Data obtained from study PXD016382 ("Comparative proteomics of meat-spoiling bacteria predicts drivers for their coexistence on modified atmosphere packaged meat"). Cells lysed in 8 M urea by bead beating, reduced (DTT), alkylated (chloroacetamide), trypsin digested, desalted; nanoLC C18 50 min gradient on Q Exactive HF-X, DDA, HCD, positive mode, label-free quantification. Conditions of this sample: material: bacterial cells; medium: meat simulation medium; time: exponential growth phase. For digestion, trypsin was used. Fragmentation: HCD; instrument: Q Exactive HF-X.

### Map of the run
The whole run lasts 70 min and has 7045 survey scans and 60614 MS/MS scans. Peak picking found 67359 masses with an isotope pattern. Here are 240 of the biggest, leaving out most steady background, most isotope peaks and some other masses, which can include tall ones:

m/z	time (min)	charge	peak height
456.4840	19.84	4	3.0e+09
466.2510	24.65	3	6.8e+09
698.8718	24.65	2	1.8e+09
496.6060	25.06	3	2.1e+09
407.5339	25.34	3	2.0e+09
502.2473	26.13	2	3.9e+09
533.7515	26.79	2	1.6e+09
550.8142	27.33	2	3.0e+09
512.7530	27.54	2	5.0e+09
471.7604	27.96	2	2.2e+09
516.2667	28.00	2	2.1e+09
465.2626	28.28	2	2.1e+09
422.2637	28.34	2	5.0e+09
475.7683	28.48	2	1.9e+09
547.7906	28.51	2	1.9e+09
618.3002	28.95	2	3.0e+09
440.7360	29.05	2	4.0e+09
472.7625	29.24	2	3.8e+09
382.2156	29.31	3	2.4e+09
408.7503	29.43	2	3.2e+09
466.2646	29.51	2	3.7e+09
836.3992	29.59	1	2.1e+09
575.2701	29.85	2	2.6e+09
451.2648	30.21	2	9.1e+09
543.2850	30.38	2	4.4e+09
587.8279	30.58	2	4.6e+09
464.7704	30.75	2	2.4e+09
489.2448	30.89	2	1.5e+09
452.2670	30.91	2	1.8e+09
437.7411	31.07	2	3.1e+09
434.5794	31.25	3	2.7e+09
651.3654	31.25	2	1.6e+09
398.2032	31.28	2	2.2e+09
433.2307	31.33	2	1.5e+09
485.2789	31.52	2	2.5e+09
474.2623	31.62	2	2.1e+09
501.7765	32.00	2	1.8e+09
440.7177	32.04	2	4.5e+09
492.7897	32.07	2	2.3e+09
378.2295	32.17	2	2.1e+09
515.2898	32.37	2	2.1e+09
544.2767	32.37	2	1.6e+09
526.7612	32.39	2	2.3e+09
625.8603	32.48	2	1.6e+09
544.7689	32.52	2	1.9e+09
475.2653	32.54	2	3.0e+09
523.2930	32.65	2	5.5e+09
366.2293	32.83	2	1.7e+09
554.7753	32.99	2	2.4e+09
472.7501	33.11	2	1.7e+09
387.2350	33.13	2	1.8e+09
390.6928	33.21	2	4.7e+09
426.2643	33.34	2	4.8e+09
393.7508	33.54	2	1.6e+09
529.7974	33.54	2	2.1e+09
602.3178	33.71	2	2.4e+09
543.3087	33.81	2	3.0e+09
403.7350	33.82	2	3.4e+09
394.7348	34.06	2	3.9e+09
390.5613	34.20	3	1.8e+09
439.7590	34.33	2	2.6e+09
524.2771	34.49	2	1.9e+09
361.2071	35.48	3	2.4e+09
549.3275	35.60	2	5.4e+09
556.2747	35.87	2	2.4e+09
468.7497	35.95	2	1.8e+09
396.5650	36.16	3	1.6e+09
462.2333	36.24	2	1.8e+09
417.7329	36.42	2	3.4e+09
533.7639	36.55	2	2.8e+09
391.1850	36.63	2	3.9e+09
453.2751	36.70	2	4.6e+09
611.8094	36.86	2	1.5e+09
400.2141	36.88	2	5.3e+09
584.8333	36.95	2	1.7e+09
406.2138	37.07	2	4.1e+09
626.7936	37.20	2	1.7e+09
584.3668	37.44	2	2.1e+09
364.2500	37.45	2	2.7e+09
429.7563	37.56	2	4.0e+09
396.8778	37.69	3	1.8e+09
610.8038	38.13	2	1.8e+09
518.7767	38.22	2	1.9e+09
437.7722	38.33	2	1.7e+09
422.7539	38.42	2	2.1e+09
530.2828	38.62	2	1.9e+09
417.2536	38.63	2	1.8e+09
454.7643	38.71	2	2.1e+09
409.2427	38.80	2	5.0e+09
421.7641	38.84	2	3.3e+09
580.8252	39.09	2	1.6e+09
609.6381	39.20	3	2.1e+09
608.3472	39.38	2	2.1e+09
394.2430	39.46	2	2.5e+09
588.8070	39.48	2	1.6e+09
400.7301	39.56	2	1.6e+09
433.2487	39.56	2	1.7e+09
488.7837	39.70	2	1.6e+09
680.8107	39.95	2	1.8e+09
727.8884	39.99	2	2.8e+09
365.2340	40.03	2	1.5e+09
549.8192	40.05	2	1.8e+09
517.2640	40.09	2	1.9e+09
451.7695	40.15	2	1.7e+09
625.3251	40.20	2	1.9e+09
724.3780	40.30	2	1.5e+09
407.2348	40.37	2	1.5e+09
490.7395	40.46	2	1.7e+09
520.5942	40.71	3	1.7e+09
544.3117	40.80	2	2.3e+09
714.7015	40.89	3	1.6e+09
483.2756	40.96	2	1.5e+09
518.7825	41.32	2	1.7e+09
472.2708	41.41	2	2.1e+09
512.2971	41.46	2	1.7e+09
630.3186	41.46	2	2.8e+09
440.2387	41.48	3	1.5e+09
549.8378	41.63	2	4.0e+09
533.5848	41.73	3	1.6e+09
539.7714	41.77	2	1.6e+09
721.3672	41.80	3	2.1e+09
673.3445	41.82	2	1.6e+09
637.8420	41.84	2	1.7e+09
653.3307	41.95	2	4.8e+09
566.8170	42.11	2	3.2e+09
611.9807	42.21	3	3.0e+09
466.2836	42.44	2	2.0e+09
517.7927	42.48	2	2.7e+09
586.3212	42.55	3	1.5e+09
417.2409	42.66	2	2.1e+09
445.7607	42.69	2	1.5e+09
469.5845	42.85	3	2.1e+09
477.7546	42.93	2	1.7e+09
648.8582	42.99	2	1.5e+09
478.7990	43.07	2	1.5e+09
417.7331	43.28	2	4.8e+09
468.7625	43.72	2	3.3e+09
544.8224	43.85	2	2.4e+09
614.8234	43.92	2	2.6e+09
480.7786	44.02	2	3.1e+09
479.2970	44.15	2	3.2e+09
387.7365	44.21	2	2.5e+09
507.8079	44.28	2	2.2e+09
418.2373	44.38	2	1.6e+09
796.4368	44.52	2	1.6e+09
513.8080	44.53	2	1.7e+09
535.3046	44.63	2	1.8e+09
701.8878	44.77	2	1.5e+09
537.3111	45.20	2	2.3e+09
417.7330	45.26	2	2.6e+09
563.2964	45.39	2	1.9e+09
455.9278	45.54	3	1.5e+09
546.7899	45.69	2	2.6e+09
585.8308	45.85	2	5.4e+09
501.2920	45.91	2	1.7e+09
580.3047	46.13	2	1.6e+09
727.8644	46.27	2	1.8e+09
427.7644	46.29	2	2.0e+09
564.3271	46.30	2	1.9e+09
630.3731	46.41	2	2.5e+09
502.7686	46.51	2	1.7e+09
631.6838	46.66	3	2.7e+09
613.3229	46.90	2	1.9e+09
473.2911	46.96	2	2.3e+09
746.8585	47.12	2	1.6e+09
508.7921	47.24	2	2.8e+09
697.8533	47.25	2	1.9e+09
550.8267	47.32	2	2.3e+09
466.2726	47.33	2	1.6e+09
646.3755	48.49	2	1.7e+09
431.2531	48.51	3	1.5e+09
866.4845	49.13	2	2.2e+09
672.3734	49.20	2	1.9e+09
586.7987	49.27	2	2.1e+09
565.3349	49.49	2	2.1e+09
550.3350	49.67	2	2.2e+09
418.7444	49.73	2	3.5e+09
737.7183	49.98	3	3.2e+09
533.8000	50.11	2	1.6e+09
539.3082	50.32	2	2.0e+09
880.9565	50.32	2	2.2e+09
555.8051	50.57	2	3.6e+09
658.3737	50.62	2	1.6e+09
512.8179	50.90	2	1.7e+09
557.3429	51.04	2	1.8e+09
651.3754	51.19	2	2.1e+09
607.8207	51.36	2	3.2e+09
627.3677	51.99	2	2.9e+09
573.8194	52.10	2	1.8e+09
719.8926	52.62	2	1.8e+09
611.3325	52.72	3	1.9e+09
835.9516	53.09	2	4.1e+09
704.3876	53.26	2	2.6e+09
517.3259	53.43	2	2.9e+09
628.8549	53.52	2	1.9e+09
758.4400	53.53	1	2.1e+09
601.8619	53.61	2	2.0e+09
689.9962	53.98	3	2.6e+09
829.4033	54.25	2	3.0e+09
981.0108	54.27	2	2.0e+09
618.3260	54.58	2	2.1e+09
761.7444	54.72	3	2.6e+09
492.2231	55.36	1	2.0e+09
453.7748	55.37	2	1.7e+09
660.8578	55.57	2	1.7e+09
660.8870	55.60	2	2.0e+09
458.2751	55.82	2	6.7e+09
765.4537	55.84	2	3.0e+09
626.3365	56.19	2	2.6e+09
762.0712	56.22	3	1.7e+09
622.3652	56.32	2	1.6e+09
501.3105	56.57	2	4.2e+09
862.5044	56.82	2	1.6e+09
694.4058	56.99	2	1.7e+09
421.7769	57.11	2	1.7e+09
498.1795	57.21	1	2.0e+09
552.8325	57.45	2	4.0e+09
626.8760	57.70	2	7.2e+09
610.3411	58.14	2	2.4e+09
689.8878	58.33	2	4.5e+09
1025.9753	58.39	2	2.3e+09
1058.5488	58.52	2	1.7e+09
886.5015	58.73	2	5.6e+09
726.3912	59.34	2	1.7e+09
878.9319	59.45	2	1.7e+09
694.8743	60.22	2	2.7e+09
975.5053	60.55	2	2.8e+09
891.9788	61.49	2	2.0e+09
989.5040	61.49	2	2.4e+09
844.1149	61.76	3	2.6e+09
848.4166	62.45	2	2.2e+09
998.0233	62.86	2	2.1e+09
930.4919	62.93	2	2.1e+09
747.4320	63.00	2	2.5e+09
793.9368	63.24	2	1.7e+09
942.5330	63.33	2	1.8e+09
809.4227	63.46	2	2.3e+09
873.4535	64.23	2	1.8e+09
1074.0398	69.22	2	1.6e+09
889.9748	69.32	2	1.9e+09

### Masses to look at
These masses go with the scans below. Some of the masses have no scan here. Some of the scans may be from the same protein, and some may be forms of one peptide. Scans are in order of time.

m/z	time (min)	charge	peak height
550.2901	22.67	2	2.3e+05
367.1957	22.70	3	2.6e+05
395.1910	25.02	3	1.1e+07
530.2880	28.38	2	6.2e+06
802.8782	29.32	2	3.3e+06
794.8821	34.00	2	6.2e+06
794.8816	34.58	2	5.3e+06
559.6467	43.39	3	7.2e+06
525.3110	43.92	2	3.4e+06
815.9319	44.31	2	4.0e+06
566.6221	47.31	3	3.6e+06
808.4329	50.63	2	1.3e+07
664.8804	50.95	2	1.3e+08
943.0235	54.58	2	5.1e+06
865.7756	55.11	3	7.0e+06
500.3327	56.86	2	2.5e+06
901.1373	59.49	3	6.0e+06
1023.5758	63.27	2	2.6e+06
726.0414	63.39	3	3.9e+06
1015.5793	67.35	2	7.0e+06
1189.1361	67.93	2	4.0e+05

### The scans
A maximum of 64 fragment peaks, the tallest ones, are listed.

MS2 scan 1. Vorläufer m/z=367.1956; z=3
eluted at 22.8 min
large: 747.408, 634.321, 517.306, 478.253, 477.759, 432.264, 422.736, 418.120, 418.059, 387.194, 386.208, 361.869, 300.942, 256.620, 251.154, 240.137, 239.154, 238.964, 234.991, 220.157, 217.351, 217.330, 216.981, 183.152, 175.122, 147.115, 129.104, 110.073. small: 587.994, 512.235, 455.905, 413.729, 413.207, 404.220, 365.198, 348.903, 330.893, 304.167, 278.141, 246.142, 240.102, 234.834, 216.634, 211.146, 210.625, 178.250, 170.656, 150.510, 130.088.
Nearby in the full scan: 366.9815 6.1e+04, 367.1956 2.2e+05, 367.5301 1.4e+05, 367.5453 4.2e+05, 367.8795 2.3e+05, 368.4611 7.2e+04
Fragment assignments: y1 = 147.115 | y3 = 404.220 | y4 = 517.306 | b2 = 251.154 | b3 = 365.198 | b4 = 512.235 | b4^2 = 256.620 | y1-H2O = 129.104 | y1-NH3 = 130.088 | y3-H2O = 386.208 | y3-NH3 = 387.194 | imm. H = 110.073
Plausible peptides:
1. IHNM[Oxidation]AIQEK [0.99]
Source protein: Aspartate--tRNA ligase (aspS, A0ABM9V1R7)

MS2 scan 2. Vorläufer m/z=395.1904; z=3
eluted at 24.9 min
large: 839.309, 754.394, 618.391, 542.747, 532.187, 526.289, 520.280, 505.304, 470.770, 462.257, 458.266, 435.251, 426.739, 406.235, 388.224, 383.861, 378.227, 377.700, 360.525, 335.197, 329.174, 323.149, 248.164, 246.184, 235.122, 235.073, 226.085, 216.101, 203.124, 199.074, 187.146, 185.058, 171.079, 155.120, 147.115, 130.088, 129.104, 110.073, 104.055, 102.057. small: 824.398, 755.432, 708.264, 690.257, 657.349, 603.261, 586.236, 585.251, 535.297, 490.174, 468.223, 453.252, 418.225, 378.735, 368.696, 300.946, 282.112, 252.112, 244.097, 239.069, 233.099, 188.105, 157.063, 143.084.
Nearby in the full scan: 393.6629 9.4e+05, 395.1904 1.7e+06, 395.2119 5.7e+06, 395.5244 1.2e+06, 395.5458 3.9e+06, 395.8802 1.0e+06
Fragment assignments: y1 = 147.115 | y2 = 246.184 | y4 = 458.266 | y7 = 824.398 | y9^2 = 542.747 | y1-H2O = 129.104 | y1-NH3 = 130.088 | y8-H2O^2 = 468.223 | a2 = 203.124 | imm. E = 102.057 | imm. M = 104.055 | imm. H = 110.073
Plausible peptides:
1. VMENDHPDVK [0.99]
Source protein: DNA polymerase III delta prime subunit (C122C_1510, A0ABM9VAD8)
Probable co-eluting peptide: NEANHIVASTK/3 at m/z 395.21, with b2 = 244.097 | y2 = 248.164 | y3 = 335.197 | y4 = 406.235 | y5 = 505.304 | y6 = 618.391

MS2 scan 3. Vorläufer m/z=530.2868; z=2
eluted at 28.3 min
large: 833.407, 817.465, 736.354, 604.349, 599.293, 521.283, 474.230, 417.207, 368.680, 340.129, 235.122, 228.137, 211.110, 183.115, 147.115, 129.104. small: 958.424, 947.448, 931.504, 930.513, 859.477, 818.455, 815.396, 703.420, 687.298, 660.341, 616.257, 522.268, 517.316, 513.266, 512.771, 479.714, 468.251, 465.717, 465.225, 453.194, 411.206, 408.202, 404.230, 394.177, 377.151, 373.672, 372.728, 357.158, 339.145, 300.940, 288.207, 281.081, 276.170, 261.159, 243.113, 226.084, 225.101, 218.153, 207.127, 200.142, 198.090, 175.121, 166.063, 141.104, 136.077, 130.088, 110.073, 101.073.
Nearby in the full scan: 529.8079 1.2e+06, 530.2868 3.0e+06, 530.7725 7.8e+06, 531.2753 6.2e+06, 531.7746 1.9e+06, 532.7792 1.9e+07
Fragment assignments: y1 = 175.121 | y2 = 276.170 | y3 = 404.230 | y4 = 517.316 | y5 = 604.349 | y6 = 703.420 | y7 = 817.465 | y8 = 931.504 | b2 = 243.113 | b3 = 357.158 | b2-H2O = 225.101 | b2-NH3 = 226.084 | b3-H2O = 339.145 | b3-NH3 = 340.129 | a1 = 101.073 | parent-H2O^2 = 521.283
Plausible peptides:
1. QNNVSLQTR [0.99]
Source protein: DNA polymerase III delta prime subunit (C122C_1510, A0ABM9VAD8)

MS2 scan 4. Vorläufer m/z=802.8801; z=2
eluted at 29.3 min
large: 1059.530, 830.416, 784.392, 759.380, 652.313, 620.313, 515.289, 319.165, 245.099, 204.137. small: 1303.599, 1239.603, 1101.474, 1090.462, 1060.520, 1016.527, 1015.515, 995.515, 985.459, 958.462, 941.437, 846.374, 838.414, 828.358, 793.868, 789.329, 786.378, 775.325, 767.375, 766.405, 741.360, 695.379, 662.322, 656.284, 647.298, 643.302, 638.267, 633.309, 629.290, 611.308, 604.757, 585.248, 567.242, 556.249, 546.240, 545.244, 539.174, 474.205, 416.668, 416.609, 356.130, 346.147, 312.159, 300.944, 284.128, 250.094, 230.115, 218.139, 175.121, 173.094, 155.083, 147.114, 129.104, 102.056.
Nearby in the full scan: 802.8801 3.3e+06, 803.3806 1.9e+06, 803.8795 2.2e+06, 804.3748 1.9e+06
Fragment assignments: y1 = 147.114 | y2 = 204.137 | y3 = 319.165 | y5 = 515.289 | y6 = 662.322 | y7 = 759.380 | y8 = 830.416 | y9 = 958.462 | y10 = 1059.530 | y12 = 1303.599 | y12^2 = 652.313 | b2 = 173.094 | b7 = 775.325 | b8 = 846.374 | b10 = 1090.462 | y1-H2O = 129.104 | y7-CH4SO = 695.379 | y7-H2O = 741.360 | y9-NH3 = 941.437 | y12-CH4SO^2 = 620.313 | y12-H2O^2 = 643.302 | b2-H2O = 155.083 | b3-H2O = 284.128 | b8-H2O = 828.358 | parent-H2O^2 = 793.868 | int. TQ = 230.115 | int. PM[Oxidation] = 245.099 | int. PVD = 312.159 | int. PM[Oxidation]T = 346.147 | int. PM[Oxidation]TQ = 474.205 | int. PM[Oxidation]TQA = 545.244 | int. PM[Oxidation]PVD = 556.249 | imm. E = 102.056
Plausible peptides:
1. ATEPM[Oxidation]TQAPM[Oxidation]PVDGK [0.99]
Source protein: Aspartate--tRNA ligase (aspS, A0ABM9V1R7)

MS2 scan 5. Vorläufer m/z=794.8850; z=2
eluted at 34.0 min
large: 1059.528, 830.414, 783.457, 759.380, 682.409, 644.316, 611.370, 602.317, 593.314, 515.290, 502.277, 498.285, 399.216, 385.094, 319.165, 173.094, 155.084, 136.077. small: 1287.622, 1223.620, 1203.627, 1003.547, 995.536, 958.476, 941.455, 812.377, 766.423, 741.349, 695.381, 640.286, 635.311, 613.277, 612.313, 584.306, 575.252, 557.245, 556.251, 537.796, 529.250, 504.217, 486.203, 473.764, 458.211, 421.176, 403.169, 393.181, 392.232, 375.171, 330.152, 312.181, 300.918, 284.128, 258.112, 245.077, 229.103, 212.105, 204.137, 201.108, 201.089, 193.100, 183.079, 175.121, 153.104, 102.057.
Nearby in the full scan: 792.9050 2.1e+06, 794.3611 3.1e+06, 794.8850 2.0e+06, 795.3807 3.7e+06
Against scan 4, the neutral mass is about 15.99 Da lighter. Shared peaks include scan 4's b2, y2, y3, y5, y7, y8, y9 and y10. Shifted by that mass, divided by the ion's charge: that scan's y12 to 1287.622, y12^2 to 644.316.
Fragment assignments: y2 = 204.137 | y3 = 319.165 | y5 = 515.290 | y7 = 759.380 | y8 = 830.414 | y9 = 958.476 | y10 = 1059.528 | y12 = 1287.622 | y12^2 = 644.316 | b2 = 173.094 | y7-CH4SO = 695.381 | y8-CH4SO = 766.423 | y9-NH3 = 941.455 | y12-CH4SO = 1223.620 | y12-CH4SO^2 = 612.313 | y12-H2O^2 = 635.311 | b2-H2O = 155.084 | b3-H2O = 284.128 | b6-H2O = 613.277 | b8-H2O = 812.377 | int. PMT = 330.152 | int. PMTQ = 458.211 | int. PMTQA = 529.250 | int. PM[Oxidation]PVD = 556.251 | imm. E = 102.057
Plausible peptides:
1. ATEPMTQAPM[Oxidation]PVDGK [0.99]
Source protein: Aspartate--tRNA ligase (aspS, A0ABM9V1R7)

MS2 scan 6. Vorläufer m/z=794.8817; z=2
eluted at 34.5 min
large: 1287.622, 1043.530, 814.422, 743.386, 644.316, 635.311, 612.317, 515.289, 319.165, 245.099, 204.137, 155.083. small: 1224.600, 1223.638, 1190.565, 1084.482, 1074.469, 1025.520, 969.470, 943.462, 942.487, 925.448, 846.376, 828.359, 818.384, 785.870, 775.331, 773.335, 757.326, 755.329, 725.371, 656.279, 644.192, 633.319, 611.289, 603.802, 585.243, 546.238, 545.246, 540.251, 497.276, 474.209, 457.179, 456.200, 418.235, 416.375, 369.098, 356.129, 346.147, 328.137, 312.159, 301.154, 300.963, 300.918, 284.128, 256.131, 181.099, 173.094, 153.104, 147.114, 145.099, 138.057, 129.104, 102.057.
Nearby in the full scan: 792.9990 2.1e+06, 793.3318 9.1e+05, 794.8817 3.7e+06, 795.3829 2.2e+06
The same precursor as scan 5. A modification may sit on another residue here, which would move the fragments between the two sites. Shared peaks include scan 5's b2, y2, y3, y5, y12 and y12^2.
Fragment assignments: y1 = 147.114 | y2 = 204.137 | y3 = 319.165 | y4 = 418.235 | y5 = 515.289 | y7 = 743.386 | y8 = 814.422 | y9 = 942.487 | y10 = 1043.530 | y11 = 1190.565 | y12 = 1287.622 | y12^2 = 644.316 | b2 = 173.094 | b7 = 775.331 | b8 = 846.376 | b10 = 1074.469 | y1-H2O = 129.104 | y3-H2O = 301.154 | y5-H2O = 497.276 | y7-H2O = 725.371 | y9-NH3 = 925.448 | y10-H2O = 1025.520 | y12-CH4SO^2 = 612.317 | y12-H2O^2 = 635.311 | b2-H2O = 155.083 | b3-H2O = 284.128 | b7-H2O = 757.326 | b8-H2O = 828.359 | a2 = 145.099 | a8 = 818.384 | parent-H2O^2 = 785.870 | int. PM[Oxidation] = 245.099 | int. PVD = 312.159 | int. PM[Oxidation]T-H2O = 328.137 | int. PM[Oxidation]T = 346.147 | int. PM[Oxidation]TQ = 474.209 | int. PMPVD = 540.251 | int. PM[Oxidation]TQA = 545.246 | imm. E = 102.057
Plausible peptides:
1. ATEPM[Oxidation]TQAPMPVDGK [0.99]
Source protein: Aspartate--tRNA ligase (aspS, A0ABM9V1R7)

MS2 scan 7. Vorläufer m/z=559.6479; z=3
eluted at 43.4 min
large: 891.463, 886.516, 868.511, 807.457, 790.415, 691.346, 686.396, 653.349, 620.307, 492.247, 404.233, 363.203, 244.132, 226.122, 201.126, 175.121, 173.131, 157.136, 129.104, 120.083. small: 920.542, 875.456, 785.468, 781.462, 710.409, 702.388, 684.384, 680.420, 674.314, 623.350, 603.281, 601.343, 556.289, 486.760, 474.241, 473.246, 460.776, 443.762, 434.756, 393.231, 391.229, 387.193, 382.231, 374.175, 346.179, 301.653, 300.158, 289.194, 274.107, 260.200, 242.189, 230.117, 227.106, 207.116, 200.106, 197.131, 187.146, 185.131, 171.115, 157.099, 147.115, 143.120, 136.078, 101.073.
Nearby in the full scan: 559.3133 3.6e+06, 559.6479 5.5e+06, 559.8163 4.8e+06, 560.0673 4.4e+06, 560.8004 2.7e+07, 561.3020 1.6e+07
Fragment assignments: y1 = 175.121 | y3 = 363.203 | y4 = 492.247 | y5 = 620.307 | y6 = 691.346 | y6^2 = 346.179 | y7 = 790.415 | y8 = 891.463 | b2 = 185.131 | b6 = 686.396 | b7 = 785.468 | b8 = 886.516 | b8^2 = 443.762 | y4-H2O = 474.241 | y5-NH3 = 603.281 | y5-H2O^2 = 301.653 | y6-NH3 = 674.314 | y9-H2O^2 = 486.760 | b4-NH3^2 = 197.131 | b8-H2O = 868.511 | b8-H2O^2 = 434.756 | a2 = 157.136 | int. VA-CO = 143.120 | int. VA = 171.115 | int. VT-CO = 173.131 | int. AQ = 200.106 | int. VT = 201.126 | int. PE = 227.106 | int. LK = 242.189 | int. PEF = 374.175 | int. PEFV = 473.246 | imm. Q = 101.073 | imm. F = 120.083
Plausible peptides:
1. ALKPEFVTVAQESTR selected as M+1 [0.99]
Source protein: DNA polymerase III delta prime subunit (C122C_1510, A0ABM9VAD8)

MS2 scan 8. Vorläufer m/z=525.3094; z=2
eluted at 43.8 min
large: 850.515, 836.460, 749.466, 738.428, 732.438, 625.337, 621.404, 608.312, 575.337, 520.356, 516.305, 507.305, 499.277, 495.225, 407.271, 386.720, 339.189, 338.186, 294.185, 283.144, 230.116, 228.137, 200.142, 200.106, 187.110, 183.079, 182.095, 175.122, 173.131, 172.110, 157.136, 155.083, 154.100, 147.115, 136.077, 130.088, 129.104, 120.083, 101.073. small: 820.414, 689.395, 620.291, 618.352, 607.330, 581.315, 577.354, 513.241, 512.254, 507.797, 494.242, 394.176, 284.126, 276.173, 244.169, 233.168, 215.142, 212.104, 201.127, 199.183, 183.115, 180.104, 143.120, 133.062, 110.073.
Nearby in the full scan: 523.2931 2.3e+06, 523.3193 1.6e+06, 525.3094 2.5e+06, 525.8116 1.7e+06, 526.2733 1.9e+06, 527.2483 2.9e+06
Fragment assignments: y1 = 147.115 | y2 = 294.185 | y3 = 407.271 | y4 = 520.356 | y5 = 621.404 | y6 = 749.466 | y7 = 850.515 | b2 = 200.106 | y1-H2O = 129.104 | y1-NH3 = 130.088 | y2-H2O = 276.173 | y6-NH3 = 732.438 | b2-H2O = 182.095 | b2-NH3 = 183.079 | b3-H2O = 283.144 | b3-NH3 = 284.126 | b5-H2O = 512.254 | b5-NH3 = 513.241 | b6-H2O = 625.337 | b7-H2O = 738.428 | a1 = 101.073 | a2 = 172.110 | parent-H2O^2 = 516.305 | int. TQ-H2O = 212.104 | int. TI = 215.142 | int. TQ = 230.116 | imm. F = 120.083
Plausible peptides:
1. QATQTILFK [0.99]
Source protein: DNA polymerase III delta prime subunit (C122C_1510, A0ABM9VAD8)

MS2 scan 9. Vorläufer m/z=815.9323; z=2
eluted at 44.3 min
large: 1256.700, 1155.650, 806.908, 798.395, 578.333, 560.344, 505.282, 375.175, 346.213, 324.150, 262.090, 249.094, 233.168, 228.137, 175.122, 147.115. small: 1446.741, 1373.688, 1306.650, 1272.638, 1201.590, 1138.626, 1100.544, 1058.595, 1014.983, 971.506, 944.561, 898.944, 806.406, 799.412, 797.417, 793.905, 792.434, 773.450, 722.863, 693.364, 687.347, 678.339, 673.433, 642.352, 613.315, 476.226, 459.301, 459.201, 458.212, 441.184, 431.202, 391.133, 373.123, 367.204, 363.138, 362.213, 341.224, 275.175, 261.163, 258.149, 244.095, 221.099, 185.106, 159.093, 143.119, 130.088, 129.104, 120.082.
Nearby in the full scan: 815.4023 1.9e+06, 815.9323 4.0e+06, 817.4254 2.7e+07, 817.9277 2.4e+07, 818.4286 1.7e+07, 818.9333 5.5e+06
Fragment assignments: y1 = 147.115 | y2 = 275.175 | y3 = 346.213 | y4 = 459.301 | y5 = 560.344 | y6 = 673.433 | y9 = 944.561 | y10 = 1058.595 | y11 = 1155.650 | y11^2 = 578.333 | y12 = 1256.700 | b2 = 228.137 | b3 = 375.175 | b4 = 476.226 | y1-H2O = 129.104 | y1-NH3 = 130.088 | y2-NH3 = 258.149 | y11-NH3 = 1138.626 | y13-H2O^2 = 693.364 | b4-H2O = 458.212 | b4-NH3 = 459.201 | int. M[Oxidation]T-CO = 221.099 | int. M[Oxidation]T = 249.094 | int. NM[Oxidation] = 262.090 | int. NM[Oxidation]T = 363.138
Plausible peptides:
1. INM[Oxidation]TPNGDVLTIAQK [0.90]
Source protein: Thiamine-binding protein domain-containing protein (C122C_1187, A0ABP2B0D6)

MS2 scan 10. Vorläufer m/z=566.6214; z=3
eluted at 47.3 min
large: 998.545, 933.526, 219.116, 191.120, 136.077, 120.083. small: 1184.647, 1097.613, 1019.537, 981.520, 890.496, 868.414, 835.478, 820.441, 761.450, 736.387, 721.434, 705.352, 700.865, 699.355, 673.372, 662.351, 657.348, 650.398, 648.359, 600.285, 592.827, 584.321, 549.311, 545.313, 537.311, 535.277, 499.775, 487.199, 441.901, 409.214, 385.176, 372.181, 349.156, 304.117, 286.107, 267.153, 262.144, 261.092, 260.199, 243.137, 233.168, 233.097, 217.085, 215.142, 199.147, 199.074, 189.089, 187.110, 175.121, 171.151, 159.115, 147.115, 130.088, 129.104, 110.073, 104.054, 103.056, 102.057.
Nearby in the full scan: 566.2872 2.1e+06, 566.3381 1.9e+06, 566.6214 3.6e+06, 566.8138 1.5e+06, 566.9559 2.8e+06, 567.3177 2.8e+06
Fragment assignments: -
Plausible peptides: no confident match

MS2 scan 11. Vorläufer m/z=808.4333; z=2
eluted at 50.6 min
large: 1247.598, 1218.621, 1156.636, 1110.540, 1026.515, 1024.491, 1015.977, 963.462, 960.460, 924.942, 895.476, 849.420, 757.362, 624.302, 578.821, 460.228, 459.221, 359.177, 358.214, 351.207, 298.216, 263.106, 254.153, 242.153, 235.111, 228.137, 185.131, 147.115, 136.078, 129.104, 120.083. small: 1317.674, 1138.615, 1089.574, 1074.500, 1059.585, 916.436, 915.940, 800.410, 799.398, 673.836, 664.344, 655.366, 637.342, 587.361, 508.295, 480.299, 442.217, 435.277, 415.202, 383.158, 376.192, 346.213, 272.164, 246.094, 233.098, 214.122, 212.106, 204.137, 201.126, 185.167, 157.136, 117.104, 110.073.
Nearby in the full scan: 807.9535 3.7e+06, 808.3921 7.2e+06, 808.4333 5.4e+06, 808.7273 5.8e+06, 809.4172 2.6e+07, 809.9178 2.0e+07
Fragment assignments: y1 = 147.115 | y3 = 346.213 | y10 = 1059.585 | y11 = 1156.636 | y11^2 = 578.821 | b2 = 228.137 | b3 = 359.177 | b4 = 460.228 | y1-H2O = 129.104 | b4-H2O = 442.217
Plausible peptides:
1. INMTPDGDVLTIAQK [0.90]
Source protein: Thiamine-binding protein domain-containing protein (C122C_1187, A0ABP2B0D6) (or a close relative)
Probable co-eluting peptide: GTIVHFNPDSDIFR/2 at m/z 809.41, with b3 = 272.164 | y3 = 435.277 | b5 = 508.295 | y5 = 637.342 | b6 = 655.366 | y7 = 849.420 | y8 = 963.462 | y9 = 1110.540 | y10 = 1247.598

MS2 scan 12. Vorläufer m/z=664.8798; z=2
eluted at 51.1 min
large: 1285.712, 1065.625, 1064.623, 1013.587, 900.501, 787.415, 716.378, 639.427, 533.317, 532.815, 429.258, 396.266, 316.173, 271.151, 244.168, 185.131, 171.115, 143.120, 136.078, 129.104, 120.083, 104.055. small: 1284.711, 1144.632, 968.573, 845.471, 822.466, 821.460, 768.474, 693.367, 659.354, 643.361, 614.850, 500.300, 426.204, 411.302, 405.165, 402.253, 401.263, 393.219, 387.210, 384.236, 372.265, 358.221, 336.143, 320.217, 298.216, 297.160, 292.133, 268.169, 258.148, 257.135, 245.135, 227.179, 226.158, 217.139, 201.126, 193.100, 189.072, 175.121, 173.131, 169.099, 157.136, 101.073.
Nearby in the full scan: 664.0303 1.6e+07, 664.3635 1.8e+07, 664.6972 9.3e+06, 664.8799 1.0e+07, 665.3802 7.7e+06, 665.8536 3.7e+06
Fragment assignments: y1 = 175.121 | y3 = 402.253 | y5 = 659.354 | y6 = 716.378 | y7 = 787.415 | y8 = 900.501 | y9 = 1013.587 | y10 = 1144.632 | b2 = 185.131 | b3 = 316.173 | b4 = 429.258 | a2 = 157.136 | a4 = 401.263 | int. LLA = 298.216 | int. MLL = 358.221 | imm. Q = 101.073 | imm. M = 104.055
Plausible peptides:
1. LAMLLAGQENIR [0.99]
Source protein: Aspartate--tRNA ligase (aspS, A0ABM9V1R7)
Probable co-eluting peptide: AVMGFSIGYPAQEPGIKPK/3 at m/z 664.03, with b2 = 171.115 | y2 = 244.168 | y3 = 372.265 | y6 = 639.427 | y7 = 768.474 | y10 = 1064.623 | y12 = 1284.711

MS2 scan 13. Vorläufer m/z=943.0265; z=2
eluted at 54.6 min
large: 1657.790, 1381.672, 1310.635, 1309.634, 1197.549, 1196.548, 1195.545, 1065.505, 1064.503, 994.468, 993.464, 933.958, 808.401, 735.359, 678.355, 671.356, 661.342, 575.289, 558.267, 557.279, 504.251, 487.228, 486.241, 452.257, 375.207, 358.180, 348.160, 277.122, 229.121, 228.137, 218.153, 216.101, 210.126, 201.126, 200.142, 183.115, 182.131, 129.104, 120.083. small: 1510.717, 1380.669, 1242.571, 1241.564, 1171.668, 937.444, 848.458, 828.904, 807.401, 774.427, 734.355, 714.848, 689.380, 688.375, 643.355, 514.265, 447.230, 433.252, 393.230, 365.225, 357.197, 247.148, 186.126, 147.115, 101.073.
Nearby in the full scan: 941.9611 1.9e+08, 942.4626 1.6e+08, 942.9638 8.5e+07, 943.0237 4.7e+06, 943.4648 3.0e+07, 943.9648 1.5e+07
Fragment assignments: y1 = 147.115 | y6 = 661.342 | y7 = 774.427 | y11 = 1171.668 | b2 = 216.101 | b5 = 514.265 | y1-H2O = 129.104 | imm. Q = 101.073
Plausible peptides:
1. SQINASIAVQVLPMTANK [0.85]
Source protein: Thiamine-binding protein domain-containing protein (C122C_1187, A0ABP2B0D6)
Probable co-eluting peptide: QVFEAIMAGEEPESFAK/2 at m/z 941.96, with y2 = 218.153 | b2 = 228.137 | y3 = 365.225 | b3 = 375.207 | y4 = 452.257 | b4 = 504.251 | b5 = 575.289 | y6 = 678.355 | b6 = 688.375 | y7 = 807.401 | y9 = 993.464 | y10 = 1064.503 | y11 = 1195.545

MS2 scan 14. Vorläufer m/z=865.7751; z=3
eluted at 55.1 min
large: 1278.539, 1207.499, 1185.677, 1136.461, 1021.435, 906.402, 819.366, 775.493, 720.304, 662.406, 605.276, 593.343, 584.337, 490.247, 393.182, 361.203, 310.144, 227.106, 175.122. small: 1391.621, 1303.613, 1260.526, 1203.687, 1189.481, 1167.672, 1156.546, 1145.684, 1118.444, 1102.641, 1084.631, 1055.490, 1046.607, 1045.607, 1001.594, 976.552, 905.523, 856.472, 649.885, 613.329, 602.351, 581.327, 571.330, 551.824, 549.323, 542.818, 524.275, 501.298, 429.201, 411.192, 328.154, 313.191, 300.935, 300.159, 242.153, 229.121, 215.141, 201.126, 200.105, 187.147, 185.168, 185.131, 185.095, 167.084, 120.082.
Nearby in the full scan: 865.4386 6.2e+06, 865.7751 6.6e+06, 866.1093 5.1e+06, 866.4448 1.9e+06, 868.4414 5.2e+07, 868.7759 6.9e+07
Fragment assignments: y1 = 175.122 | y2 = 361.203 | y3 = 490.247 | y4 = 605.276 | y5 = 720.304 | y6 = 819.366 | y7 = 906.402 | y8 = 1021.435 | y9 = 1136.461 | y10 = 1207.499 | y11 = 1278.539 | y12 = 1391.621 | b2 = 200.105 | b3 = 313.191 | b5 = 549.323 | b6 = 662.406 | b7 = 775.493 | b9 = 1001.594 | b9^2 = 501.298 | b10 = 1102.641 | b10^2 = 551.824 | b11 = 1203.687 | b11^2 = 602.351 | y9-H2O = 1118.444 | y10-H2O = 1189.481 | y11-H2O = 1260.526 | b10-H2O = 1084.631 | b10-H2O^2 = 542.818 | b11-H2O = 1185.677 | b11-H2O^2 = 593.343 | b12-H2O^2 = 649.885 | int. IA = 185.131 | int. TI-CO = 187.147 | int. TI = 215.141 | int. PE = 227.106 | int. QI = 242.153 | int. PET-H2O = 310.144 | int. PET = 328.154 | int. PETT = 429.201 | int. PETTIA = 613.329
Plausible peptides:
1. AQIVHLLPETTIAADDSVDDEWR selected as M+1 [0.99]
Source protein: DNA polymerase III delta prime subunit (C122C_1510, A0ABM9VAD8)

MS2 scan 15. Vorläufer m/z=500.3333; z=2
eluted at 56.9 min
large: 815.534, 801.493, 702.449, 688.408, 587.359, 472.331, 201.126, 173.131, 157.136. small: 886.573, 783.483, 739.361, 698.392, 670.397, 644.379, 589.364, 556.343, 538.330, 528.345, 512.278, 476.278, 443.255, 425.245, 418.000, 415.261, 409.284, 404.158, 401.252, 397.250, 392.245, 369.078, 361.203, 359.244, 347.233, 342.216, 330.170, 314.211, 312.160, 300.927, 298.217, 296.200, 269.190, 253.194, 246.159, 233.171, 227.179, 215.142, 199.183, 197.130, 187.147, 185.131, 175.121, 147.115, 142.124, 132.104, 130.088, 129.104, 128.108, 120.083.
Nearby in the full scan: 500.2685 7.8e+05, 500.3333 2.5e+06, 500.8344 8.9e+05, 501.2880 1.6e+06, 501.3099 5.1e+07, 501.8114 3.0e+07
Fragment assignments: y1 = 147.115 | y3 = 347.233 | y4 = 476.278 | y5 = 589.364 | y6 = 702.449 | y7 = 815.534 | y8 = 886.573 | b2 = 185.131 | b3 = 298.217 | y1-H2O = 129.104 | y1-NH3 = 130.088 | a2 = 157.136
Plausible peptides:
1. LAILLESLK [0.99]
Source protein: phosphomevalonate kinase (KIJ12_08150, A0A9Q3SWL5)
Probable co-eluting peptide: SLITDIIAR/2 at m/z 501.31, with y1 = 175.121 | b2 = 201.126 | y2 = 246.159 | b3 = 314.211 | y3 = 359.244 | b4 = 415.261 | y4 = 472.331 | y5 = 587.359 | y6 = 688.408 | y7 = 801.493

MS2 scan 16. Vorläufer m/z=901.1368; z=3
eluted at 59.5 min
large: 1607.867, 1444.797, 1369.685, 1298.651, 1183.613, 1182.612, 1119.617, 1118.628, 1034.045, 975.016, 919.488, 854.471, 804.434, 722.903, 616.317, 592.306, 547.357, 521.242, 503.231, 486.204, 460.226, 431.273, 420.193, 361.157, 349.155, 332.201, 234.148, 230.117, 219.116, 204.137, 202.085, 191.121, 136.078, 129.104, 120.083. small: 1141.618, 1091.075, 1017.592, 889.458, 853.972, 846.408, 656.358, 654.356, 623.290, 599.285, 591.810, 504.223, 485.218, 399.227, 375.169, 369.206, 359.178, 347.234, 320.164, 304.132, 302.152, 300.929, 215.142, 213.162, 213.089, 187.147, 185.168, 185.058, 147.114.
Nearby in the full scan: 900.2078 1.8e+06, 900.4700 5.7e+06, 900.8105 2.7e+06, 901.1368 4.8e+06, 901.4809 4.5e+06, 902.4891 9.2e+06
Fragment assignments: y1 = 147.114 | y2 = 234.148 | y3 = 347.234 | y5 = 547.357 | y9 = 1017.592 | y10 = 1118.628 | y13 = 1444.797 | y13^2 = 722.903 | y14 = 1607.867 | y14^2 = 804.434 | y15^2 = 853.972 | y16^2 = 919.488 | y18^2 = 1034.045 | b2 = 202.085 | b3 = 349.155 | b4 = 420.193 | b5 = 521.242 | y1-H2O = 129.104 | y17-NH3^2 = 975.016 | b2-NH3 = 185.058 | b5-H2O = 503.231 | b6-H2O = 616.317 | b8-NH3 = 846.408 | int. TI-CO = 187.147 | int. FA-CO = 191.121 | int. TI = 215.142 | int. FA = 219.116 | int. TQ = 230.117 | int. FAT-H2O = 302.152 | int. FAT = 320.164 | int. QMV = 359.178 | int. TQM = 361.157 | int. TQMV = 460.226 | imm. F = 120.083 | imm. Y = 136.078 | y15^2 iso1 = 854.471
Plausible peptides:
1. SNFATITQMVYPTQTSHFVSLISK selected as M+1 [0.60]
2. SNFATITQ[Deamidated]MVYPTQTSHFVSLISK [0.40]
The 1 Da shift has two readings: isotope or deamidation.
Source protein: DNA polymerase III delta prime subunit (C122C_1510, A0ABM9VAD8)

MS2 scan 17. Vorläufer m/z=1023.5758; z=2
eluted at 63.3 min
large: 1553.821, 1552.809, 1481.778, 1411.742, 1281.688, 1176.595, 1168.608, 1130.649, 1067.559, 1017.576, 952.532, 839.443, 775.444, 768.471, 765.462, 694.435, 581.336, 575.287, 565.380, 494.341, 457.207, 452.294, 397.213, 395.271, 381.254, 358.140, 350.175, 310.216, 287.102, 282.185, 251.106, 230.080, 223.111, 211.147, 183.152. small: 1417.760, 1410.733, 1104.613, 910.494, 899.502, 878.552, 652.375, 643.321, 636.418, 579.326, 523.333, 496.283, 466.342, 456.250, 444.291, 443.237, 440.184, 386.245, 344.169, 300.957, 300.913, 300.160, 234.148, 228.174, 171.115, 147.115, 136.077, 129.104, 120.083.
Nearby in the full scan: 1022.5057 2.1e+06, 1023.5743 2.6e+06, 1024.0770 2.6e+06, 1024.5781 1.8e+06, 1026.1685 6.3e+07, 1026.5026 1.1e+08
Fragment assignments: y1 = 147.115 | y2 = 234.148 | y3 = 397.213 | y4 = 496.283 | y5 = 643.321 | y7 = 839.443 | y8 = 952.532 | y9 = 1067.559 | y10 = 1168.608 | y11 = 1281.688 | y12 = 1410.733 | y13 = 1481.778 | y14 = 1552.809 | b3 = 282.185 | b4 = 395.271 | b5 = 494.341 | b6 = 565.380 | b7 = 636.418 | b8 = 765.462 | b9 = 878.552 | y1-H2O = 129.104 | y5-CH4SO = 579.326 | y7-CH4SO = 775.444 | y10-CH4SO = 1104.613 | int. PLV = 310.216 | int. PVM[Oxidation] = 344.169 | int. VYS = 350.175 | int. PLVA = 381.254 | int. PVM[Oxidation]V = 443.237 | int. PLVAA = 452.294 | int. PLVAAE = 581.336 | imm. Y = 136.077 | y12 iso1 = 1411.742 | y14 iso1 = 1553.821
Plausible peptides:
1. ALPLVAAEITDIPVM[Oxidation]VYSK [0.99]
Source protein: Thiamine-binding protein domain-containing protein (C122C_1187, A0ABP2B0D6)

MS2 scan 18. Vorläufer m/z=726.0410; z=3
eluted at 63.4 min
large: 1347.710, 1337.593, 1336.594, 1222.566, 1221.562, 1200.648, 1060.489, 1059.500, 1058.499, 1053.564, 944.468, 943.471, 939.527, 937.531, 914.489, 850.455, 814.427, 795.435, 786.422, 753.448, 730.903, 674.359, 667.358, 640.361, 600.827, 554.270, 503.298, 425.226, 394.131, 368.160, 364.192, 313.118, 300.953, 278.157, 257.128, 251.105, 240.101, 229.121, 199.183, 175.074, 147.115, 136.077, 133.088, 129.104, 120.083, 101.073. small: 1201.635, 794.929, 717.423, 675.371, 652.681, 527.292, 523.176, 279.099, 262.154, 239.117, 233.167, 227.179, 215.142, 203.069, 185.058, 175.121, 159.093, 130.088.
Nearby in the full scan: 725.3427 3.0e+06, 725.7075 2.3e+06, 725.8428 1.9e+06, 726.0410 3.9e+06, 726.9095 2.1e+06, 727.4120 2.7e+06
Fragment assignments: y1 = 175.121 | y2 = 262.154 | y4 = 503.298 | y5 = 640.361 | y6 = 753.448 | y7 = 939.527 | y8 = 1053.564 | y8^2 = 527.292 | y9 = 1200.648 | y9^2 = 600.827 | y10 = 1347.710 | y10^2 = 674.359 | y11^2 = 730.903 | y12^2 = 794.929 | b2 = 203.069 | y12-NH3^2 = 786.422 | y13-NH3^2 = 850.455 | y14-NH3^2 = 914.489 | b2-H2O = 185.058 | b3-H2O = 313.118 | a2 = 175.074 | imm. Q = 101.073 | imm. F = 120.083 | imm. W = 159.093 | y12^2 iso1 = 795.435
Plausible peptides:
1. DSQQQQLFFNWLHQLSR selected as M+1 [0.98]
Source protein: DNA polymerase III delta prime subunit (C122C_1510, A0ABM9VAD8)

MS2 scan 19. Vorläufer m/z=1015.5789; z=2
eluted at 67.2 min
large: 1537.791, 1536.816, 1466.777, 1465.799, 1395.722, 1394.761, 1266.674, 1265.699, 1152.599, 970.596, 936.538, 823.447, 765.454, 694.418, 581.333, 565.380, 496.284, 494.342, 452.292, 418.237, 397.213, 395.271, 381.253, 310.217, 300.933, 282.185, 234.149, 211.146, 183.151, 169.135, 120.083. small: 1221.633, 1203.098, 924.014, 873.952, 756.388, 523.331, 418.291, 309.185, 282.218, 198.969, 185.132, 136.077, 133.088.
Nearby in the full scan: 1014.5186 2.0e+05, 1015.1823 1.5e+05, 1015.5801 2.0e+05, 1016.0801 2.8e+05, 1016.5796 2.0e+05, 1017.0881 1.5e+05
Against scan 17, the neutral mass is about 15.99 Da lighter. Recurring here: scan 17's b3, b4, b5, b6, b8, y2, y3 and y4. Moved by the same mass: that scan's y7 to 823.447, y8 to 936.538, y10 to 1152.599, y11 to 1265.699, y12 to 1394.761.
Fragment assignments: y2 = 234.149 | y3 = 397.213 | y4 = 496.284 | y7 = 823.447 | y8 = 936.538 | y10 = 1152.599 | y11 = 1265.699 | y12 = 1394.761 | y13 = 1465.799 | y14 = 1536.816 | b2 = 185.132 | b3 = 282.185 | b4 = 395.271 | b5 = 494.342 | b6 = 565.380 | b8 = 765.454 | int. LP-CO = 183.151 | int. LP = 211.146 | int. PLV = 310.217 | int. PLVA = 381.253 | int. PLVAA = 452.292 | int. PLVAAE = 581.333 | imm. Y = 136.077
Plausible peptides:
1. ALPLVAAEITDIPVMVYSK [0.99]
Source protein: Thiamine-binding protein domain-containing protein (C122C_1187, A0ABP2B0D6)

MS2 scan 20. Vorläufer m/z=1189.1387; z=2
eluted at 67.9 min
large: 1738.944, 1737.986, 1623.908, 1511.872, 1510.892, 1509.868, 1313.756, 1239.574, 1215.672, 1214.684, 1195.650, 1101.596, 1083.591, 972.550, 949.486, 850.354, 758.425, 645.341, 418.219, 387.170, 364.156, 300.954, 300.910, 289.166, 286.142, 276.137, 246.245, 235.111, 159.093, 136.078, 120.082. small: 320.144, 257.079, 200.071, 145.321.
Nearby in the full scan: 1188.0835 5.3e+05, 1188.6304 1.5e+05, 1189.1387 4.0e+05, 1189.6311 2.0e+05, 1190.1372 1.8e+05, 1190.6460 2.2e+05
Fragment assignments: y2 = 289.166 | y5 = 645.341 | y6 = 758.425 | y8 = 972.550 | y9 = 1101.596 | y10 = 1214.684 | y11 = 1313.756 | y13 = 1509.868 | y14 = 1623.908 | y15 = 1737.986 | b2 = 235.111 | b3 = 364.156 | y9-H2O = 1083.591 | b7-NH3 = 850.354 | int. FQ = 276.137 | imm. F = 120.082 | imm. Y = 136.078
Plausible peptides:
1. AYEFQNNPVVLETILNELNR selected as M+1 [0.95]
Source protein: Helix-turn-helix transcriptional regulator (C122C_1295, A0A9Q3XSS7)

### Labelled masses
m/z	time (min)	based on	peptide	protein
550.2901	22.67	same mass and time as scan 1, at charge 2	IHNM[Oxidation]AIQEK	aspS
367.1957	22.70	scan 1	IHNM[Oxidation]AIQEK	aspS
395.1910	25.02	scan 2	VMENDHPDVK	DNA polymerase III delta prime subunit (A0ABM9VAD8)
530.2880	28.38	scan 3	QNNVSLQTR	DNA polymerase III delta prime subunit (A0ABM9VAD8)
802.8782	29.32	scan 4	ATEPM[Oxidation]TQAPM[Oxidation]PVDGK	aspS
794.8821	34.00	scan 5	ATEPMTQAPM[Oxidation]PVDGK	aspS
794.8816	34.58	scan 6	ATEPM[Oxidation]TQAPMPVDGK	aspS
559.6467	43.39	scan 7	ALKPEFVTVAQESTR selected as M+1	DNA polymerase III delta prime subunit (A0ABM9VAD8)
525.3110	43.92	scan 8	QATQTILFK	DNA polymerase III delta prime subunit (A0ABM9VAD8)
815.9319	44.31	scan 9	INM[Oxidation]TPNGDVLTIAQK	Thiamine-binding protein domain-containing protein (A0ABP2B0D6)
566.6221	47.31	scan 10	no label	-
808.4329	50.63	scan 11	INMTPDGDVLTIAQK	Thiamine-binding protein domain-containing protein (A0ABP2B0D6) (or a close relative)
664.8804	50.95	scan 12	LAMLLAGQENIR	aspS
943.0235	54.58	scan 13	SQINASIAVQVLPMTANK	Thiamine-binding protein domain-containing protein (A0ABP2B0D6)
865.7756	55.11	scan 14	AQIVHLLPETTIAADDSVDDEWR selected as M+1	DNA polymerase III delta prime subunit (A0ABM9VAD8)
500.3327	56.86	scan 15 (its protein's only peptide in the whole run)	LAILLESLK	phosphomevalonate kinase (A0A9Q3SWL5) (rests on one peptide)
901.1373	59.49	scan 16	SNFATITQMVYPTQTSHFVSLISK selected as M+1 (uncertain)	DNA polymerase III delta prime subunit (A0ABM9VAD8)
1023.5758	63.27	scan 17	ALPLVAAEITDIPVM[Oxidation]VYSK	Thiamine-binding protein domain-containing protein (A0ABP2B0D6)
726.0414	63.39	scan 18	DSQQQQLFFNWLHQLSR selected as M+1	DNA polymerase III delta prime subunit (A0ABM9VAD8)
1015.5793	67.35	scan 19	ALPLVAAEITDIPVMVYSK	Thiamine-binding protein domain-containing protein (A0ABP2B0D6)
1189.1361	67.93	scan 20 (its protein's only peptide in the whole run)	AYEFQNNPVVLETILNELNR selected as M+1	Helix-turn-helix transcriptional regulator (A0A9Q3XSS7) (rests on one peptide)

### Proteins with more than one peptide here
- Scans 1, 4, 5, 6 and 12: 3 peptides of Aspartate--tRNA ligase (aspS, A0ABM9V1R7). These scans cover residues 492-500, 540-551 and 562-576 of its 588 residues.
- Scans 2, 3, 7, 8, 14, 16 and 18: 7 peptides of DNA polymerase III delta prime subunit (C122C_1510, A0ABM9VAD8). These scans cover residues 3-26, 65-74, 98-112, 162-193, 219-235 and 284-292 of its 306 residues.
- Scans 9, 11, 13, 17 and 19: 4 peptides of Thiamine-binding protein domain-containing protein (C122C_1187, A0ABP2B0D6). These scans cover residues 2-19 and 62-95 of its 102 residues. 1 of the peptides could also come from a close relative.